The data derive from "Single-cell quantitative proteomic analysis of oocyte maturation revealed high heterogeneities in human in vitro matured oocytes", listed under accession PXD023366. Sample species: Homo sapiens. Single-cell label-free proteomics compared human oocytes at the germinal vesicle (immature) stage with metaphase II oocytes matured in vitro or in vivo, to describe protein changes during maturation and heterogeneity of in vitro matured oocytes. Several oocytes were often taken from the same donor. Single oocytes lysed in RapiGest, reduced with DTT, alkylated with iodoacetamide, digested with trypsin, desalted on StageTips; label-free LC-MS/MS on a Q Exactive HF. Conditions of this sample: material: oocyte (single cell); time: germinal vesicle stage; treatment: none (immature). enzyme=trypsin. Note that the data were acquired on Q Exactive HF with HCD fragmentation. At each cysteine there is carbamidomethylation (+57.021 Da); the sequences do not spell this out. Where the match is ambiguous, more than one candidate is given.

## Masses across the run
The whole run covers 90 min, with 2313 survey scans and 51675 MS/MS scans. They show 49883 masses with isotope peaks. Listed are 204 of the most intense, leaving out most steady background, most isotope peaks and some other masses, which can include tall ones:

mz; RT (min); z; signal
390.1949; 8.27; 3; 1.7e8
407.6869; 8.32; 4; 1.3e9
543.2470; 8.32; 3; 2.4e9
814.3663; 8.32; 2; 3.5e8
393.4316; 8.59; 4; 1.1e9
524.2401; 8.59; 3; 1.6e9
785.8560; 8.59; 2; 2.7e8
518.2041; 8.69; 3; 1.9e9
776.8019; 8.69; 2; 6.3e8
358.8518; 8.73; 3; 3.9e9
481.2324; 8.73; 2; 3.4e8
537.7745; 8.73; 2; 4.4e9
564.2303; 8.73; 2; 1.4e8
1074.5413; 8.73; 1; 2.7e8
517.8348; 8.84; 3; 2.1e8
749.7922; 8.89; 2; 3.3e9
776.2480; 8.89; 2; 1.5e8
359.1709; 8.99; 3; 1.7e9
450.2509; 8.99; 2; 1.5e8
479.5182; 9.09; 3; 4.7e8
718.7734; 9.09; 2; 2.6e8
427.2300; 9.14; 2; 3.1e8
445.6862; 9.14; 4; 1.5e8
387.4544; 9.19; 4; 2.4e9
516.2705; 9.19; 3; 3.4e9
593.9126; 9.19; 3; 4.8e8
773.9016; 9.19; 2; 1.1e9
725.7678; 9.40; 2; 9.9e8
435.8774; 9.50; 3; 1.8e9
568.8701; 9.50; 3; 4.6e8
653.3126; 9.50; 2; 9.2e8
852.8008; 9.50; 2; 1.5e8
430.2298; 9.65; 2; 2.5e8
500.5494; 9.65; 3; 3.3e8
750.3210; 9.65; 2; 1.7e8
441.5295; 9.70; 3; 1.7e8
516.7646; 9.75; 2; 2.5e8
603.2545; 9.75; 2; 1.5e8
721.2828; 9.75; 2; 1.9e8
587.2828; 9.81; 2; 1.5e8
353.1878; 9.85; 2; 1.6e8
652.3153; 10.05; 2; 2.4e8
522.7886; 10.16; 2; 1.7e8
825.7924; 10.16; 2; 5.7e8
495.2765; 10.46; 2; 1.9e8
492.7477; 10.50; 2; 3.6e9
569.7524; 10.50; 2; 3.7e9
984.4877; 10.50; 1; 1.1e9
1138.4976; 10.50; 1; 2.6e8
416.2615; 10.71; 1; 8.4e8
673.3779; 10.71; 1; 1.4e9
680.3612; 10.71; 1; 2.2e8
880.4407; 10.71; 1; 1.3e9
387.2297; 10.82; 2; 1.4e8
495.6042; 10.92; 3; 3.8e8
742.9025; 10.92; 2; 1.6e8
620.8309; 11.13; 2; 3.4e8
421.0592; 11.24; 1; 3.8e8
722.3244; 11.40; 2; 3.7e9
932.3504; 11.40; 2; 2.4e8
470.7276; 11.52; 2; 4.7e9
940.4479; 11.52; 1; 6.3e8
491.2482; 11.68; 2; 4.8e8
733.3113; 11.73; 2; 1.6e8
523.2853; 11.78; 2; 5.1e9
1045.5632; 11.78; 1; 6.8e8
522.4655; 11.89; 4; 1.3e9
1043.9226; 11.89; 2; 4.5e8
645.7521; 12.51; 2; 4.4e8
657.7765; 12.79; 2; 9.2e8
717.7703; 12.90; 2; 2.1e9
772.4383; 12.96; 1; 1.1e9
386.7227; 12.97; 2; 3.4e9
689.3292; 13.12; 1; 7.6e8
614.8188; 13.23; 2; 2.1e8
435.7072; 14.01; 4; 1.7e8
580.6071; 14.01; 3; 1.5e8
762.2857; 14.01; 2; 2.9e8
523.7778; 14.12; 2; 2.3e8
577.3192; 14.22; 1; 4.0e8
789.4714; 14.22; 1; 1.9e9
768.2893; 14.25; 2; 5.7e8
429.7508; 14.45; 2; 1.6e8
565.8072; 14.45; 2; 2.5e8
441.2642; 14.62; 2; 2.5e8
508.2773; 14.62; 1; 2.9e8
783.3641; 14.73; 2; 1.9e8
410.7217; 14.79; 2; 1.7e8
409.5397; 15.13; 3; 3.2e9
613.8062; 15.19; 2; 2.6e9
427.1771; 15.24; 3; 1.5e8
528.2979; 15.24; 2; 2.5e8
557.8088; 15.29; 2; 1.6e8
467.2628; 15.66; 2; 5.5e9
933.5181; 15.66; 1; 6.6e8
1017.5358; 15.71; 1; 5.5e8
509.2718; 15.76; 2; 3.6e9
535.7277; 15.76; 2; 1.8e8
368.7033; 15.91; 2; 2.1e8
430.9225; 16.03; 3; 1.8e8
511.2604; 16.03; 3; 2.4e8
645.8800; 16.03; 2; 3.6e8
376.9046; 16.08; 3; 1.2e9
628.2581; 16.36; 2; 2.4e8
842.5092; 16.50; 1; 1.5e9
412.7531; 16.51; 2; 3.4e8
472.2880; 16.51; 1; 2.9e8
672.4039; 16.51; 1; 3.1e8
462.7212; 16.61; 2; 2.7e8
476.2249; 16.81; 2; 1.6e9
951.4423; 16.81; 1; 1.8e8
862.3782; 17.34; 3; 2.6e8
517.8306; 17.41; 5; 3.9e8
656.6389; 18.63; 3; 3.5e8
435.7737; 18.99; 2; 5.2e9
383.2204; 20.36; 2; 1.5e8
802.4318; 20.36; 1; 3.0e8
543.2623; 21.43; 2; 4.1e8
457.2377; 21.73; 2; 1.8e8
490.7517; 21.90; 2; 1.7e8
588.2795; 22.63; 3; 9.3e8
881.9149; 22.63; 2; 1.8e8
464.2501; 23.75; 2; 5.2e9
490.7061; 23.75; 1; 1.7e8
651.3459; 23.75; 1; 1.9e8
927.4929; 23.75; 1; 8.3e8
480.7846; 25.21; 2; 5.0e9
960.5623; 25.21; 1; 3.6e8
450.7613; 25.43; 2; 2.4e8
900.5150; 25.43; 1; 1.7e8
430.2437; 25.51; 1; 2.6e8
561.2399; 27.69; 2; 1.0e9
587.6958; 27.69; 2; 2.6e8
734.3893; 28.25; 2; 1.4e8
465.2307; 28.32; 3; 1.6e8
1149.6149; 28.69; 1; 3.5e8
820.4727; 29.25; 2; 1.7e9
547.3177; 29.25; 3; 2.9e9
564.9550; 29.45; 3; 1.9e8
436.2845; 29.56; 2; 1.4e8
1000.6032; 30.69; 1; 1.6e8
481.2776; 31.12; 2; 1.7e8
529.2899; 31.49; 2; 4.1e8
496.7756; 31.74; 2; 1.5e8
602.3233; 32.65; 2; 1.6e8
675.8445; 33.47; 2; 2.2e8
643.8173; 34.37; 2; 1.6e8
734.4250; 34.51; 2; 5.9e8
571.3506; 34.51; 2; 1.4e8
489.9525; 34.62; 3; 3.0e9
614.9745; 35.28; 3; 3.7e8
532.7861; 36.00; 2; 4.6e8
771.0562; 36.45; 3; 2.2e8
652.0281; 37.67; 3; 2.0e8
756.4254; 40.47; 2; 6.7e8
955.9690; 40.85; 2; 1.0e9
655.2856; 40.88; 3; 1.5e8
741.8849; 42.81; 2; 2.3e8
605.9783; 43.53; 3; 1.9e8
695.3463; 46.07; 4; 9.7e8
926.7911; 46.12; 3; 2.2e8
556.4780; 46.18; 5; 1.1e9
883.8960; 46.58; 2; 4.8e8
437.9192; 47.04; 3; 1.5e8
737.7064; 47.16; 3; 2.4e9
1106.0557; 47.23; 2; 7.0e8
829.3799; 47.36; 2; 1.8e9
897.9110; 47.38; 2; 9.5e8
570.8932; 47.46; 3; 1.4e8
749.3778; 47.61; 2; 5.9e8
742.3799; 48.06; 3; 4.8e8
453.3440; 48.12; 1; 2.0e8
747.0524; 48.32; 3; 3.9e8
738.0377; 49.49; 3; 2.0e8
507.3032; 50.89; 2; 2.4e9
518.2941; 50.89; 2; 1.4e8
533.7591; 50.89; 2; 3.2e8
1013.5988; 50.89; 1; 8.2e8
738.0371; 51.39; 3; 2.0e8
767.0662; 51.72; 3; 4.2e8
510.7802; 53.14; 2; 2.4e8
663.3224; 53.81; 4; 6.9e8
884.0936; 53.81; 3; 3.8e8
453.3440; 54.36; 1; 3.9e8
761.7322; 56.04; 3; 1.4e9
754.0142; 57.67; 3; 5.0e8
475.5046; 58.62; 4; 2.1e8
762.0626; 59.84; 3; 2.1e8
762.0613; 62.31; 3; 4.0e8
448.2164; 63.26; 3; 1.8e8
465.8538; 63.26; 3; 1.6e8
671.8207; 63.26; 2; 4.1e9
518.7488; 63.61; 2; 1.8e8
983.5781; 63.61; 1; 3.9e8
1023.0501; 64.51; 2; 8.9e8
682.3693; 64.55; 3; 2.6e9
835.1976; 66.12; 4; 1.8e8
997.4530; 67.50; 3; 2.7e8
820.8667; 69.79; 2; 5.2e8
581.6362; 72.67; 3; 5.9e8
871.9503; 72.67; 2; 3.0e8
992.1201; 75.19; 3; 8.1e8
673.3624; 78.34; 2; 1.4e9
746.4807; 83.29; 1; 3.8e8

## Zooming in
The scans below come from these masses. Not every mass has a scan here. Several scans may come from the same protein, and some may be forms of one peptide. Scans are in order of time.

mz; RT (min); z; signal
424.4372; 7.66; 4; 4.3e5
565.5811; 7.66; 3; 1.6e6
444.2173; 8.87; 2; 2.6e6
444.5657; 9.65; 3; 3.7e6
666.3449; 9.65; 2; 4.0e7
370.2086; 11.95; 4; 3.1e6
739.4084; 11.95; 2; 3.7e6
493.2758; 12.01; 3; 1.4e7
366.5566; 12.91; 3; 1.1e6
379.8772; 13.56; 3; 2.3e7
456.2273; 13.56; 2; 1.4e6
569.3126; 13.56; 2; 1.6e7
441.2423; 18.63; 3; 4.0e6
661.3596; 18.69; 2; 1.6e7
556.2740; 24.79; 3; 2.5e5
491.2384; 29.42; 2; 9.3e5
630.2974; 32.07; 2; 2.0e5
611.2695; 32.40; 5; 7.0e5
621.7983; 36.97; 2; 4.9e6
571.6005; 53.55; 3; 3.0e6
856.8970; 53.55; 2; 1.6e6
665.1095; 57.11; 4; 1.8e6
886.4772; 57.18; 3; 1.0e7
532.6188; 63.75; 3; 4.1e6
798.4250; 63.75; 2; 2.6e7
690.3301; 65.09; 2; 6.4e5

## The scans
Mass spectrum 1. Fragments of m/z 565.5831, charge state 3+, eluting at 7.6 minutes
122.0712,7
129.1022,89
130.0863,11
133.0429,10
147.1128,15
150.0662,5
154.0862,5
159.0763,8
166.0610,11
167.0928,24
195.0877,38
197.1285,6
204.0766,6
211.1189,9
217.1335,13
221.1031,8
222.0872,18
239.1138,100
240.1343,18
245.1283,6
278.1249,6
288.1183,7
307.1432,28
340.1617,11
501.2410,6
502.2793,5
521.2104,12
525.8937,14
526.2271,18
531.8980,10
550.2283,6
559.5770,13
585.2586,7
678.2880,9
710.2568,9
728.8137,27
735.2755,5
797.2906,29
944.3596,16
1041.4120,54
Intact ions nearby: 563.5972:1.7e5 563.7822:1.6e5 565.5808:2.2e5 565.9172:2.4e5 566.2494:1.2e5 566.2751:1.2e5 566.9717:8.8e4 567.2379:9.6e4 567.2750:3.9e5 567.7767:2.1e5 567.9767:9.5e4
Sequences that fit: {"THTGEKPFSCNECK": "99%"}
From: Zinc finger protein 840 (ZNF840P, A6NDX5)
Labelled peaks: 129.1022 (y1-H2O) | 130.0863 (y1-NH3) | 133.0429 (imm(C(cam))) | 147.1128 (y1) | 159.0763 (internal-TG) | 211.1189 (a2) | 217.1335 (internal-PF-CO) | 221.1031 (b2-H2O) | 239.1138 (b2) | 245.1283 (internal-PF) | 288.1183 (internal-TGE) | 307.1432 (y2) | 340.1617 (b3) | 521.2104 (y8 2+) | 526.2271 (b5) | 531.8980 (y13 3+) | 550.2283 (y4) | 559.5770 (precursor-H2O 3+) | 585.2586 (y9 2+) | 678.2880 (y11 2+) | 710.2568 (y5) | 728.8137 (y12 2+) | 735.2755 (internal-PFSCNE) | 797.2906 (y6) | 944.3596 (y7) | 1041.4120 (y8)

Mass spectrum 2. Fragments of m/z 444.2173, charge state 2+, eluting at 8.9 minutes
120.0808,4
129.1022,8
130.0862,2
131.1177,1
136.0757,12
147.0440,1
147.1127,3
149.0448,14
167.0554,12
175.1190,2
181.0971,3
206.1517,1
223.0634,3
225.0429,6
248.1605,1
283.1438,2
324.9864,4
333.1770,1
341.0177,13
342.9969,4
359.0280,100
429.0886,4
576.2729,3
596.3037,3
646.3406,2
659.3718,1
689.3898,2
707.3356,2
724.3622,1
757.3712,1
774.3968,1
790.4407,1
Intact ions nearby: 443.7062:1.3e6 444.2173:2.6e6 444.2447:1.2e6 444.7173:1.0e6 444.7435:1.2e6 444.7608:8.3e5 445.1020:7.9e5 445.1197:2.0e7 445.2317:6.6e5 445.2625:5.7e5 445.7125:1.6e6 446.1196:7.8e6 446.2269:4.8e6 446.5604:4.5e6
Sequences that fit: {"YQSNFTK": "90%"}
From: Zinc finger protein 840 (ZNF840P, A6NDX5)
Labelled peaks: 120.0808 (imm(F)) | 129.1022 (y1-H2O) | 130.0862 (y1-NH3) | 136.0757 (imm(Y)) | 147.1127 (y1) | 248.1605 (y2) | 596.3037 (y5) | 707.3356 (y6-NH3) | 724.3622 (y6)

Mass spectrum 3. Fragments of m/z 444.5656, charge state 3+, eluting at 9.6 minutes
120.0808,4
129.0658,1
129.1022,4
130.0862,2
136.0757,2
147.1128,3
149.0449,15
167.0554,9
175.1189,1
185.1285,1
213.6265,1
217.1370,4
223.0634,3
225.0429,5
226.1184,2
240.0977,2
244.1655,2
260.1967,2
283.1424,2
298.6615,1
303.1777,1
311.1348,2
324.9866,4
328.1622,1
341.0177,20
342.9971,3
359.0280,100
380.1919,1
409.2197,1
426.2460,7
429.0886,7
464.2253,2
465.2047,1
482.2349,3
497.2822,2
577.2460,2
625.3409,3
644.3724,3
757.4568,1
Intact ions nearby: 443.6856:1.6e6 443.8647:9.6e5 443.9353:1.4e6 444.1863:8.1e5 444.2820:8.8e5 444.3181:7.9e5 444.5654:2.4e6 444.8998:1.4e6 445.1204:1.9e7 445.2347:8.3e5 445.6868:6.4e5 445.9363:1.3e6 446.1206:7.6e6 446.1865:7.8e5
Sequences that fit: {"QQAPGPQQAPGPR": "90%"}
From: Y-box-binding protein 2 (YBX2, Q9Y2T7)
Labelled peaks: 175.1189 (y1) | 213.6265 (y4 2+) | 240.0977 (b2-NH3) | 311.1348 (b3-NH3) | 328.1622 (b3) | 409.2197 (y4-NH3) | 426.2460 (y4) | 464.2253 (b5-H2O) | 465.2047 (b5-NH3) | 482.2349 (b5) | 497.2822 (y5) | 625.3409 (y6)

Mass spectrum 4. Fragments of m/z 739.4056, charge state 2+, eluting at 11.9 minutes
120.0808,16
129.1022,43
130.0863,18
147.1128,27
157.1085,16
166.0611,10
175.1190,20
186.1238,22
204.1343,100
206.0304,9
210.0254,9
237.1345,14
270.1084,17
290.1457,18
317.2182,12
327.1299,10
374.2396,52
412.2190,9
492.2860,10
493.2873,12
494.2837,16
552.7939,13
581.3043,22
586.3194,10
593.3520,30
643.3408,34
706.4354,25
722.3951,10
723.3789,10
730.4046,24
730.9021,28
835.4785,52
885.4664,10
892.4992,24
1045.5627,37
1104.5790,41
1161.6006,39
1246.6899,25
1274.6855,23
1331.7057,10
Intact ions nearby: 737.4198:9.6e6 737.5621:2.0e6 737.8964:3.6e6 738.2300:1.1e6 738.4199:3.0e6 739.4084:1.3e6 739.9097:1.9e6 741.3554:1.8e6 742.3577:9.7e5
Sequences that fit: {"RHTVVLEGPDGIGK": "90%"}
From: NACHT, LRR and PYD domains-containing protein 9 (NLRP9, Q7RTR0)
Labelled peaks: 129.1022 (y1-H2O) | 130.0863 (y1-NH3) | 147.1128 (y1) | 186.1238 (y2-H2O) | 204.1343 (y2) | 270.1084 (internal-GPD) | 317.2182 (y3) | 327.1299 (internal-GPDG) | 374.2396 (y4) | 494.2837 (b4) | 552.7939 (b10 2+) | 581.3043 (b11 2+) | 586.3194 (y6) | 593.3520 (b5) | 643.3408 (y7) | 706.4354 (b6) | 730.4046 (precursor-H2O 2+) | 730.9021 (precursor-NH3 2+) | 835.4785 (b7) | 885.4664 (y9) | 892.4992 (b8) | 1104.5790 (b10) | 1161.6006 (b11) | 1246.6899 (a12) | 1274.6855 (b12) | 1331.7057 (b13)

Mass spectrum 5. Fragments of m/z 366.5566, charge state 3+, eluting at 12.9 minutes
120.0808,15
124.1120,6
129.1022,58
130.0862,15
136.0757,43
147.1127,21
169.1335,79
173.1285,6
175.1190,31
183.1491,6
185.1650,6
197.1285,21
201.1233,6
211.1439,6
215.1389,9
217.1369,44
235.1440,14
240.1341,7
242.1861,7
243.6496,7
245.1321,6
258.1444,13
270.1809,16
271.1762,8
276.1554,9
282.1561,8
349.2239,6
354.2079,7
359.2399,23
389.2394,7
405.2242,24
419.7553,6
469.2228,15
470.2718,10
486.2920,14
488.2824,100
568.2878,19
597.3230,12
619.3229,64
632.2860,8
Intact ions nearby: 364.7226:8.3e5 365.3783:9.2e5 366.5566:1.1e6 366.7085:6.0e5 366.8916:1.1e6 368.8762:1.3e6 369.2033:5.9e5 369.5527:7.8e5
Sequences that fit: {"ELLKQPLEK": "90%"}
From: NACHT, LRR and PYD domains-containing protein 9 (NLRP9, Q7RTR0)
Labelled peaks: 129.1022 (y1-H2O) | 130.0862 (y1-NH3) | 147.1127 (y1) | 215.1389 (a2) | 243.6496 (y4 2+) | 258.1444 (y2-H2O) | 276.1554 (y2) | 389.2394 (y3) | 419.7553 (y7-NH3 2+) | 486.2920 (y4) | 597.3230 (y5-NH3)

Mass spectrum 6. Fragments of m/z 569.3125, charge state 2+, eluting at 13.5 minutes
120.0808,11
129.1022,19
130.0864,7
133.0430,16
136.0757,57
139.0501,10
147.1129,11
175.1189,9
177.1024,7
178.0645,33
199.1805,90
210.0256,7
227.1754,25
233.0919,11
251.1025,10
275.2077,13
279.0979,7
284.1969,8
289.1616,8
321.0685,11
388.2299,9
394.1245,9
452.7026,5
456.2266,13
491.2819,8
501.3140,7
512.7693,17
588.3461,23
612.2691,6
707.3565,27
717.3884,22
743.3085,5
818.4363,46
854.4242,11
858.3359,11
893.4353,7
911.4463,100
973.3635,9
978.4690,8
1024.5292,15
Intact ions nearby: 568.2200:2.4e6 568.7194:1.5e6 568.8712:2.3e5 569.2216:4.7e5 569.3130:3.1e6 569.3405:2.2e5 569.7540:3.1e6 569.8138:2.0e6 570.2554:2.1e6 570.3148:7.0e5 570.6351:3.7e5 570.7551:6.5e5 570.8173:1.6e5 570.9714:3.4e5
Sequences that fit: {"LLGFSESEKK": "99%"}
From: NACHT, LRR and PYD domains-containing protein 9 (NLRP9, Q7RTR0)
Labelled peaks: 120.0808 (imm(F)) | 129.1022 (y1-H2O) | 130.0864 (y1-NH3) | 147.1129 (y1) | 199.1805 (a2) | 227.1754 (b2) | 275.2077 (y2) | 284.1969 (b3) | 456.2266 (y8 2+) | 491.2819 (y4) | 512.7693 (y9 2+) | 707.3565 (y6) | 854.4242 (y7) | 893.4353 (y8-H2O) | 911.4463 (y8) | 1024.5292 (y9)
Probably mixed in: CCTESLVNR, 2+, precursor 569.75. Ions: 175.1189 (y1) | 289.1616 (y2) | 321.0685 (b2) | 388.2299 (y3) | 501.3140 (y4) | 588.3461 (y5) | 717.3884 (y6) | 818.4363 (y7) | 978.4690 (y8)

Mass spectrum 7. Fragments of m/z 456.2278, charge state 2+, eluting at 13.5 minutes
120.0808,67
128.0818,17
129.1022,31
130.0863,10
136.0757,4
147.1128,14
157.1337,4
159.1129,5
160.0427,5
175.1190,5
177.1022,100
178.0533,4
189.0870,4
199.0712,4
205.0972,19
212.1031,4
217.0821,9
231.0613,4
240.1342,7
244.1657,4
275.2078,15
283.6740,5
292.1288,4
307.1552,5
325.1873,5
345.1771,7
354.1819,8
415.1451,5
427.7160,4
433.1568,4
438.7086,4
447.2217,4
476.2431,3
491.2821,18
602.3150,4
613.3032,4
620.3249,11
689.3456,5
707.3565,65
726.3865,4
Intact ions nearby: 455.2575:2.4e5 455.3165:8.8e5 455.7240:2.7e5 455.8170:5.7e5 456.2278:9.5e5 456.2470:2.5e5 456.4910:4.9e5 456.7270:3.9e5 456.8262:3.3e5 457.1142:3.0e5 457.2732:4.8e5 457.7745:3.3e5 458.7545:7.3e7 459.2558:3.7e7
Compared with scan 6, this peptide measures about 226.17 Da lighter. The two peak together, so the shorter may have broken off the longer in the ion source. Recurring here: scan 6's y1, y2, y4 and y6.
Sequences that fit: {"GFSESEKK": "99%"}
From: NACHT, LRR and PYD domains-containing protein 9 (NLRP9, Q7RTR0)
Labelled peaks: 120.0808 (imm(F)) | 129.1022 (y1-H2O) | 130.0863 (y1-NH3) | 147.1128 (y1) | 177.1022 (a2) | 189.0870 (internal-SE-CO) | 199.0712 (internal-SE-H2O) | 205.0972 (b2) | 217.0821 (internal-SE) | 275.2078 (y2) | 292.1288 (b3) | 345.1771 (y6-H2O 2+) | 354.1819 (y6 2+) | 427.7160 (y7 2+) | 433.1568 (internal-SESE) | 447.2217 (precursor-H2O 2+) | 491.2821 (y4) | 602.3150 (y5-H2O) | 620.3249 (y5) | 689.3456 (y6-H2O) | 707.3565 (y6)

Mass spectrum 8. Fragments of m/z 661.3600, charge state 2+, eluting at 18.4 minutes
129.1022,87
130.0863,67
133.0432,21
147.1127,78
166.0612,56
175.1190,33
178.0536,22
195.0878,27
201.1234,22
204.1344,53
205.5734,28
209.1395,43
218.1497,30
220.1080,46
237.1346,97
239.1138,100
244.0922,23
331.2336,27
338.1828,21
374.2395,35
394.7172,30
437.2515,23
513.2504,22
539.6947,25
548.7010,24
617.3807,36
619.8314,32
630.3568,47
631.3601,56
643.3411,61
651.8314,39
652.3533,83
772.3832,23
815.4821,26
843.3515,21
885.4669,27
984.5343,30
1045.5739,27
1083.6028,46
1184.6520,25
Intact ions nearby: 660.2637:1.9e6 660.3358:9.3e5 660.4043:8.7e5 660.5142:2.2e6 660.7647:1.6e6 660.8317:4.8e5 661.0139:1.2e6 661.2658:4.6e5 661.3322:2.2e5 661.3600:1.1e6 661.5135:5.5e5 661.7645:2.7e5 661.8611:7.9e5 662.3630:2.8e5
Against scan 4, the neutral mass is about 156.09 Da lighter. Recurring here: that scan's y1, y2, y4, y7 and y9. Shifted by that mass: scan 4's b4 to 338.1828 (b3 here), b5 to 437.2515 (b4 here).
Sequences that fit: {"HTVVLEGPDGIGK": "99%"}
From: NACHT, LRR and PYD domains-containing protein 9 (NLRP9, Q7RTR0)
Labelled peaks: 129.1022 (y1-H2O) | 130.0863 (y1-NH3) | 147.1127 (y1) | 201.1234 (internal-TV) | 204.1344 (y2) | 239.1138 (b2) | 338.1828 (b3) | 374.2395 (y4) | 437.2515 (b4) | 643.3411 (y7) | 652.3533 (precursor-H2O 2+) | 772.3832 (y8) | 885.4669 (y9) | 984.5343 (y10) | 1083.6028 (y11) | 1184.6520 (y12)

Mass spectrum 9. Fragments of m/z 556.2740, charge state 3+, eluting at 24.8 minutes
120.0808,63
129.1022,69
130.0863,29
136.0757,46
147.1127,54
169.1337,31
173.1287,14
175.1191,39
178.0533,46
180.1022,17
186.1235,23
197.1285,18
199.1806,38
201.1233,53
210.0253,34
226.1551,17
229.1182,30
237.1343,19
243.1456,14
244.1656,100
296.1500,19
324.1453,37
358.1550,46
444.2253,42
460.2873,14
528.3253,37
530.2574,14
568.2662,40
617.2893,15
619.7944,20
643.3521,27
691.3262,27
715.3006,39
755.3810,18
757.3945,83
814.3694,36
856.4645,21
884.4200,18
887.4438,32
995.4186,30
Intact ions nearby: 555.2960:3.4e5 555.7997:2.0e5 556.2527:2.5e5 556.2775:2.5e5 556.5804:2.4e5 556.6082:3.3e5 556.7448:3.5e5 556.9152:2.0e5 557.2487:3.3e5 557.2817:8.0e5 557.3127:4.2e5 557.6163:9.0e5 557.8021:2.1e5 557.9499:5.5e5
Sequences that fit: {"VESLPGAHGTDFPDPK": "85%", "anything else": "15%"}
From: F-box only protein 6 (FBXO6, Q9NRD1)
Labelled peaks: 120.0808 (imm(F)) | 129.1022 (y1-H2O) | 130.0863 (y1-NH3) | 147.1127 (y1) | 180.1022 (y3 2+) | 201.1233 (a2) | 226.1551 (y2-H2O) | 229.1182 (b2) | 244.1656 (y2) | 619.7944 (y12 2+)

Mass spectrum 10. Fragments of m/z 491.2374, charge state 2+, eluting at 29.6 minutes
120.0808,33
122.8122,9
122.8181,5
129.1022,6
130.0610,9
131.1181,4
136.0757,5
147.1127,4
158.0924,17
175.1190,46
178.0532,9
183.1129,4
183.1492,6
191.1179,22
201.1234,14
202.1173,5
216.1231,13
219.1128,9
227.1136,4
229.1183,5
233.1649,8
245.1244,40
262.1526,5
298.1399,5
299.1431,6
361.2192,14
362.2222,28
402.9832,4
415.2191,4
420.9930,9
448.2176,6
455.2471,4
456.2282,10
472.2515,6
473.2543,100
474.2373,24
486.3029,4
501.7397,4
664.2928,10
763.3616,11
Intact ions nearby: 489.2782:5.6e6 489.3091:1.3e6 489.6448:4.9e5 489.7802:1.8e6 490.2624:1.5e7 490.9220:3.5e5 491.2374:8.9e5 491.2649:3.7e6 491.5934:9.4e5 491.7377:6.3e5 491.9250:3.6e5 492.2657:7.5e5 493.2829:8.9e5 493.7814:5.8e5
Sequences that fit: {"AFVTDWDK": "98%"}
From: ATPase family AAA domain-containing protein 3A (ATAD3A, Q9NVI7)
Labelled peaks: 120.0808 (imm(F)) | 129.1022 (y1-H2O) | 147.1127 (y1) | 191.1179 (a2) | 219.1128 (b2) | 448.2176 (y3) | 664.2928 (y5) | 763.3616 (y6)

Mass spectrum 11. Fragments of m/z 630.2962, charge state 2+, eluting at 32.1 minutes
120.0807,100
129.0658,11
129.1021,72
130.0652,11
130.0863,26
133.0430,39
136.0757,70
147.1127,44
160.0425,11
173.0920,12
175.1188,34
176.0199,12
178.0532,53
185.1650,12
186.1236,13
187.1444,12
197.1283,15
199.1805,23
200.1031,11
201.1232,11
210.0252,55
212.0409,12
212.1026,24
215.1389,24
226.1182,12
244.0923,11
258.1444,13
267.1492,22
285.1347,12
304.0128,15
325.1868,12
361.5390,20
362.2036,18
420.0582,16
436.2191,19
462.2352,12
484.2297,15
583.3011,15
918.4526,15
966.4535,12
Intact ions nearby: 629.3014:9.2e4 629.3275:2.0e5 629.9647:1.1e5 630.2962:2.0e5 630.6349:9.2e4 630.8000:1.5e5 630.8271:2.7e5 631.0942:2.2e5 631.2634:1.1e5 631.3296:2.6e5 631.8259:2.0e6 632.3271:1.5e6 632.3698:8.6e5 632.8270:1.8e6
Sequences that fit: no confident match

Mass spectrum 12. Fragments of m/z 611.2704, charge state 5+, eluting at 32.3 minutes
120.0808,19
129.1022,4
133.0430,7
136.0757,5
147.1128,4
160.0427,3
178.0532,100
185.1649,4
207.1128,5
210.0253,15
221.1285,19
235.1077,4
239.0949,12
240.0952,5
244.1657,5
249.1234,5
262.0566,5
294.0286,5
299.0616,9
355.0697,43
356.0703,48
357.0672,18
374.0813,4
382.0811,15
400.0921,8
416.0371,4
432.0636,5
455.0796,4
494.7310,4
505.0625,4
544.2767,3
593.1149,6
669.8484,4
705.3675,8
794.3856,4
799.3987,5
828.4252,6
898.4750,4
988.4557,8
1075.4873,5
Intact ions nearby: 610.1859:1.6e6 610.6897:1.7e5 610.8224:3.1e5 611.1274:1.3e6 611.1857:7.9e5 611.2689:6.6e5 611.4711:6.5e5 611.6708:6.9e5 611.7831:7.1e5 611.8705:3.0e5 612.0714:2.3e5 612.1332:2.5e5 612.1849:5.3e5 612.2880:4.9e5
Sequences that fit: {"TFVQHYECDDCGMAFGHVSQLTGHQK": "60%", "anything else": "40%"}
From: Zinc finger protein 840 (ZNF840P, A6NDX5), if the peptide is right
Labelled peaks: 120.0808 (imm(F)) | 129.1022 (y1-H2O) | 133.0430 (imm(C(cam))) | 136.0757 (imm(Y)) | 147.1128 (y1) | 221.1285 (a2) | 249.1234 (b2) | 669.8484 (y12 2+) | 705.3675 (y13 2+) | 799.3987 (y15 2+) | 898.4750 (y8)
Probably mixed in: FSCGNIYSFK, 2+, precursor 611.78. Ions: 235.1077 (b2) | 544.2767 (y4) | 828.4252 (y7) | 988.4557 (y8) | 1075.4873 (y9)

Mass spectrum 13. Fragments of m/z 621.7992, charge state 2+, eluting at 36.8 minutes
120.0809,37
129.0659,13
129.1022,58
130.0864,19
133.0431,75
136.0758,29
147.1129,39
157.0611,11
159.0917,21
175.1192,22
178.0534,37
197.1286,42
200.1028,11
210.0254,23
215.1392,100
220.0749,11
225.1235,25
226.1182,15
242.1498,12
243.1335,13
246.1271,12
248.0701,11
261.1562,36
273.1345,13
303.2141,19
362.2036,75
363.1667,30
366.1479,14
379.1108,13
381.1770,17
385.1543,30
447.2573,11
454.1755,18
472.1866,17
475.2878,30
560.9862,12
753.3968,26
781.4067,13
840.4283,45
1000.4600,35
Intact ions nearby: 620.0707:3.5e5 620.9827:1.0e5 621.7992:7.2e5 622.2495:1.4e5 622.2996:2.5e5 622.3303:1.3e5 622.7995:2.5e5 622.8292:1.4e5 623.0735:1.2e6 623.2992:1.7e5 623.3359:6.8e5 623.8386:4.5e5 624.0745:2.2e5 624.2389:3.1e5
Sequences that fit: {"ELCSMFITNK": "99%"}
From: NACHT, LRR and PYD domains-containing protein 9 (NLRP9, Q7RTR0)
Labelled peaks: 120.0809 (imm(F)) | 129.1022 (y1-H2O) | 130.0864 (y1-NH3) | 133.0431 (imm(C(cam))) | 147.1129 (y1) | 215.1392 (a2) | 220.0749 (internal-CS-CO) | 225.1235 (b2-H2O) | 243.1335 (b2) | 248.0701 (internal-CS) | 261.1562 (y2) | 362.2036 (y3) | 366.1479 (internal-SMF) | 379.1108 (internal-CSM) | 385.1543 (b3-H2O) | 472.1866 (b4-H2O) | 475.2878 (y4) | 753.3968 (y6) | 840.4283 (y7) | 1000.4600 (y8)

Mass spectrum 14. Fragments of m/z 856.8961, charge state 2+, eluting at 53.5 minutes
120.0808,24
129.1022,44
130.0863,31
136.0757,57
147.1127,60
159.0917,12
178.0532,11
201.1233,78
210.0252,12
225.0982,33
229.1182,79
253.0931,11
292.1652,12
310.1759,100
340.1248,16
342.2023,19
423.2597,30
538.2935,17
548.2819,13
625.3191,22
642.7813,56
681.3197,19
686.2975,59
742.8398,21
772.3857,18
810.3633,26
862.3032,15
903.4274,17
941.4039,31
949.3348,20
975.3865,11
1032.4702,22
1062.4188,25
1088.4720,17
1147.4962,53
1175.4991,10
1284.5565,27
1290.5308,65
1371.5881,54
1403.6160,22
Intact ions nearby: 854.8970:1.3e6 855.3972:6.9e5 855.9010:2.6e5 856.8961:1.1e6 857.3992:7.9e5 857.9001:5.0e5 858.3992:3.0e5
Sequences that fit: {"DLISHDEMFSDIYK": "99%"}
From: Translationally-controlled tumor protein (TPT1, P13693)
Labelled peaks: 120.0808 (imm(F)) | 129.1022 (y1-H2O) | 130.0863 (y1-NH3) | 136.0757 (imm(Y)) | 147.1127 (y1) | 201.1233 (a2) | 225.0982 (internal-SH) | 229.1182 (b2) | 253.0931 (internal-HD) | 292.1652 (y2-H2O) | 310.1759 (y2) | 340.1248 (internal-SHD) | 342.2023 (b3) | 423.2597 (y3) | 548.2819 (b5-H2O) | 625.3191 (y5) | 642.7813 (y10 2+) | 681.3197 (b6) | 686.2975 (y11 2+) | 742.8398 (y12 2+) | 772.3857 (y6) | 810.3633 (b7) | 903.4274 (y7) | 941.4039 (b8) | 1032.4702 (y8) | 1088.4720 (b9) | 1147.4962 (y9) | 1175.4991 (b10) | 1284.5565 (y10) | 1290.5308 (b11) | 1371.5881 (y11) | 1403.6160 (b12)

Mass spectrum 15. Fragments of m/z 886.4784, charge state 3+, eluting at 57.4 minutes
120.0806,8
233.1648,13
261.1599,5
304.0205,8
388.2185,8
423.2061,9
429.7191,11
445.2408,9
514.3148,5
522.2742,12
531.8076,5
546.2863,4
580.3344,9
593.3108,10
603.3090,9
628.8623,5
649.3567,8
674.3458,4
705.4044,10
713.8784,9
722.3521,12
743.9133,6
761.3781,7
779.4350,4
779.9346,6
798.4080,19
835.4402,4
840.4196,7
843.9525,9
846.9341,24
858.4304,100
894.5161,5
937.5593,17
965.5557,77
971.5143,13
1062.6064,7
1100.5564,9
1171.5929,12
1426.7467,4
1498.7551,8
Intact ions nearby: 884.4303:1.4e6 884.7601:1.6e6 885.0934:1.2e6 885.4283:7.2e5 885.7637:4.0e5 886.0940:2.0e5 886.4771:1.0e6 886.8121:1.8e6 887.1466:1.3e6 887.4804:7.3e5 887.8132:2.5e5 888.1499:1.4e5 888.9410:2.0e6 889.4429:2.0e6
Sequences that fit: {"FIPRPPSVAPPPMVAEIPSAGTGPGSK": "99%"}
From: Y-box-binding protein 2 (YBX2, Q9Y2T7)
Labelled peaks: 120.0806 (imm(F)) | 233.1648 (a2) | 261.1599 (b2) | 388.2185 (y4) | 423.2061 (internal-PPPM) | 429.7191 (y10 2+) | 445.2408 (y5) | 514.3148 (b4) | 522.2742 (internal-PPPMV) | 531.8076 (b10 2+) | 546.2863 (y6) | 580.3344 (b11 2+) | 593.3108 (internal-PPPMVA) | 603.3090 (y7) | 628.8623 (b12 2+) | 674.3458 (y8) | 743.9133 (b14 2+) | 761.3781 (y9) | 779.4350 (b15 2+) | 779.9346 (b15 2+ isotope) | 798.4080 (y17 2+) | 835.4402 (b16-NH3 2+) | 840.4196 (y10-H2O) | 843.9525 (b16 2+) | 846.9341 (y18 2+) | 858.4304 (y10) | 894.5161 (b8) | 937.5593 (a9) | 965.5557 (b9) | 971.5143 (y11) | 1062.6064 (b10) | 1100.5564 (y12) | 1171.5929 (y13) | 1498.7551 (y16)

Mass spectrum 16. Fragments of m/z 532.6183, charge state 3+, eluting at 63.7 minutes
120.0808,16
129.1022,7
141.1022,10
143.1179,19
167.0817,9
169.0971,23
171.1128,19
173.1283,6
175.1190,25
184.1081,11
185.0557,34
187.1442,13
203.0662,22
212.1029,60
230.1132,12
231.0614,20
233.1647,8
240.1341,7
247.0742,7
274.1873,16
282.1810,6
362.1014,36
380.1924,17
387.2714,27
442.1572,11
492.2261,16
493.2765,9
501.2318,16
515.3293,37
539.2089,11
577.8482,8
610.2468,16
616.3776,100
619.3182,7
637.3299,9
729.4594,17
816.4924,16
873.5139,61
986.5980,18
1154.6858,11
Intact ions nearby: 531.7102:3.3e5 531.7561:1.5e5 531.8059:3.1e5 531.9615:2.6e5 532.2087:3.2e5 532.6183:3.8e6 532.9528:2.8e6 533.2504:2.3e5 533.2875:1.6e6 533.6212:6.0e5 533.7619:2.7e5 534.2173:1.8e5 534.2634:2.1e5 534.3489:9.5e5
Sequences that fit: {"DDPNPAIGSITQLVR": "99%"}
From: NACHT, LRR and PYD domains-containing protein 9 (NLRP9, Q7RTR0)
Labelled peaks: 141.1022 (internal-PA-CO) | 143.1179 (internal-IG-CO) | 169.0971 (internal-PA) | 171.1128 (internal-IG) | 175.1190 (y1) | 184.1081 (internal-PN-CO) | 203.0662 (a2) | 212.1029 (internal-PN) | 230.1132 (internal-TQ) | 231.0614 (b2) | 274.1873 (y2) | 282.1810 (internal-PAI) | 380.1924 (internal-PNPA) | 387.2714 (y3) | 442.1572 (b4) | 493.2765 (internal-PNPAI) | 515.3293 (y4) | 539.2089 (b5) | 577.8482 (y11 2+) | 610.2468 (b6) | 616.3776 (y5) | 729.4594 (y6) | 816.4924 (y7) | 873.5139 (y8) | 986.5980 (y9) | 1154.6858 (y11)

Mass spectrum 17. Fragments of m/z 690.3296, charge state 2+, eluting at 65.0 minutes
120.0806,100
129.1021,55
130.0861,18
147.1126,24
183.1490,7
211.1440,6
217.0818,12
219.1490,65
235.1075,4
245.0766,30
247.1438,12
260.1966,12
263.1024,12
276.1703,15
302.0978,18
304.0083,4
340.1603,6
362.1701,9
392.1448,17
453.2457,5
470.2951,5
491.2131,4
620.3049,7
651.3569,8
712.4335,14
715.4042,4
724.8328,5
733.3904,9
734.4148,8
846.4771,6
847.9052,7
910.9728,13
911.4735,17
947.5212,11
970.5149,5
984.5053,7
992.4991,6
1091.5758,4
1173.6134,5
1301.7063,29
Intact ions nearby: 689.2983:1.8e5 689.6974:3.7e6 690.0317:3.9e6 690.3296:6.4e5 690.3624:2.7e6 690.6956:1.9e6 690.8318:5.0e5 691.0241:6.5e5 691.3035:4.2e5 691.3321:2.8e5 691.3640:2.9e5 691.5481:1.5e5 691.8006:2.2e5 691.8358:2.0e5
Sequences that fit: {"DEGMTLLCEALK": "99%"}
From: NACHT, LRR and PYD domains-containing protein 9 (NLRP9, Q7RTR0)
Labelled peaks: 129.1021 (y1-H2O) | 130.0861 (y1-NH3) | 147.1126 (y1) | 217.0818 (a2) | 245.0766 (b2) | 260.1966 (y2) | 302.0978 (b3) | 620.3049 (y5) | 733.3904 (y6) | 846.4771 (y7) | 947.5212 (y8)

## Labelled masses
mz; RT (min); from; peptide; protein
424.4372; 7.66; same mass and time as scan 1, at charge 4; THTGEKPFSCNECK; ZNF840P
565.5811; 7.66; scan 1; THTGEKPFSCNECK; ZNF840P
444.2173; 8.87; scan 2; YQSNFTK; ZNF840P
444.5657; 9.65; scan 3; QQAPGPQQAPGPR; YBX2
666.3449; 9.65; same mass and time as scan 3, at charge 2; QQAPGPQQAPGPR; YBX2
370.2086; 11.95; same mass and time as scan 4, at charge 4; RHTVVLEGPDGIGK; NLRP9
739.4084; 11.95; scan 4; RHTVVLEGPDGIGK; NLRP9
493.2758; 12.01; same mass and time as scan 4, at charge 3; RHTVVLEGPDGIGK; NLRP9
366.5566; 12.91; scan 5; ELLKQPLEK; NLRP9
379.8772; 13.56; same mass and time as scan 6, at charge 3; LLGFSESEKK; NLRP9
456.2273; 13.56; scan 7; GFSESEKK; NLRP9
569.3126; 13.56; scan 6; LLGFSESEKK; NLRP9
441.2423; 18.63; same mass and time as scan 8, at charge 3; HTVVLEGPDGIGK; NLRP9
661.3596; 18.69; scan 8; HTVVLEGPDGIGK; NLRP9
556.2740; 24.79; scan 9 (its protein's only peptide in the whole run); VESLPGAHGTDFPDPK; FBXO6 (rests on one peptide)
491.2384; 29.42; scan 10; AFVTDWDK; ATAD3A
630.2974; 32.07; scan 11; not assigned; -
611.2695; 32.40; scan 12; TFVQHYECDDCGMAFGHVSQLTGHQK (uncertain); ZNF840P, if the peptide is right
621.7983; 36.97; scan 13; ELCSMFITNK; NLRP9
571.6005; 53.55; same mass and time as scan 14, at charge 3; DLISHDEMFSDIYK; TPT1
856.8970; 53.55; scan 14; DLISHDEMFSDIYK; TPT1
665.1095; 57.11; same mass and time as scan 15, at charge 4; FIPRPPSVAPPPMVAEIPSAGTGPGSK; YBX2
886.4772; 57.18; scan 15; FIPRPPSVAPPPMVAEIPSAGTGPGSK; YBX2
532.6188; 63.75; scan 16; DDPNPAIGSITQLVR; NLRP9
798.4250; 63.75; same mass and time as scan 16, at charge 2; DDPNPAIGSITQLVR; NLRP9
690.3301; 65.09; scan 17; DEGMTLLCEALK; NLRP9

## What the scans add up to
- Scans 1 and 2: 2 peptides of Zinc finger protein 840 (ZNF840P, A6NDX5). These scans cover residues 354-367 and 616-622 of its 716 residues. Scan 12 may belong here too.
- Scans 3 and 15: 2 peptides of Y-box-binding protein 2 (YBX2, Q9Y2T7). These scans cover residues 183-209 and 330-342 of its 364 residues.
- Scans 4, 5, 6, 7, 8, 13, 16 and 17: 8 peptides of NACHT, LRR and PYD domains-containing protein 9 (NLRP9, Q7RTR0). These scans cover residues 28-36, 145-158, 295-304, 464-478, 621-630 and 756-767 of its 991 residues.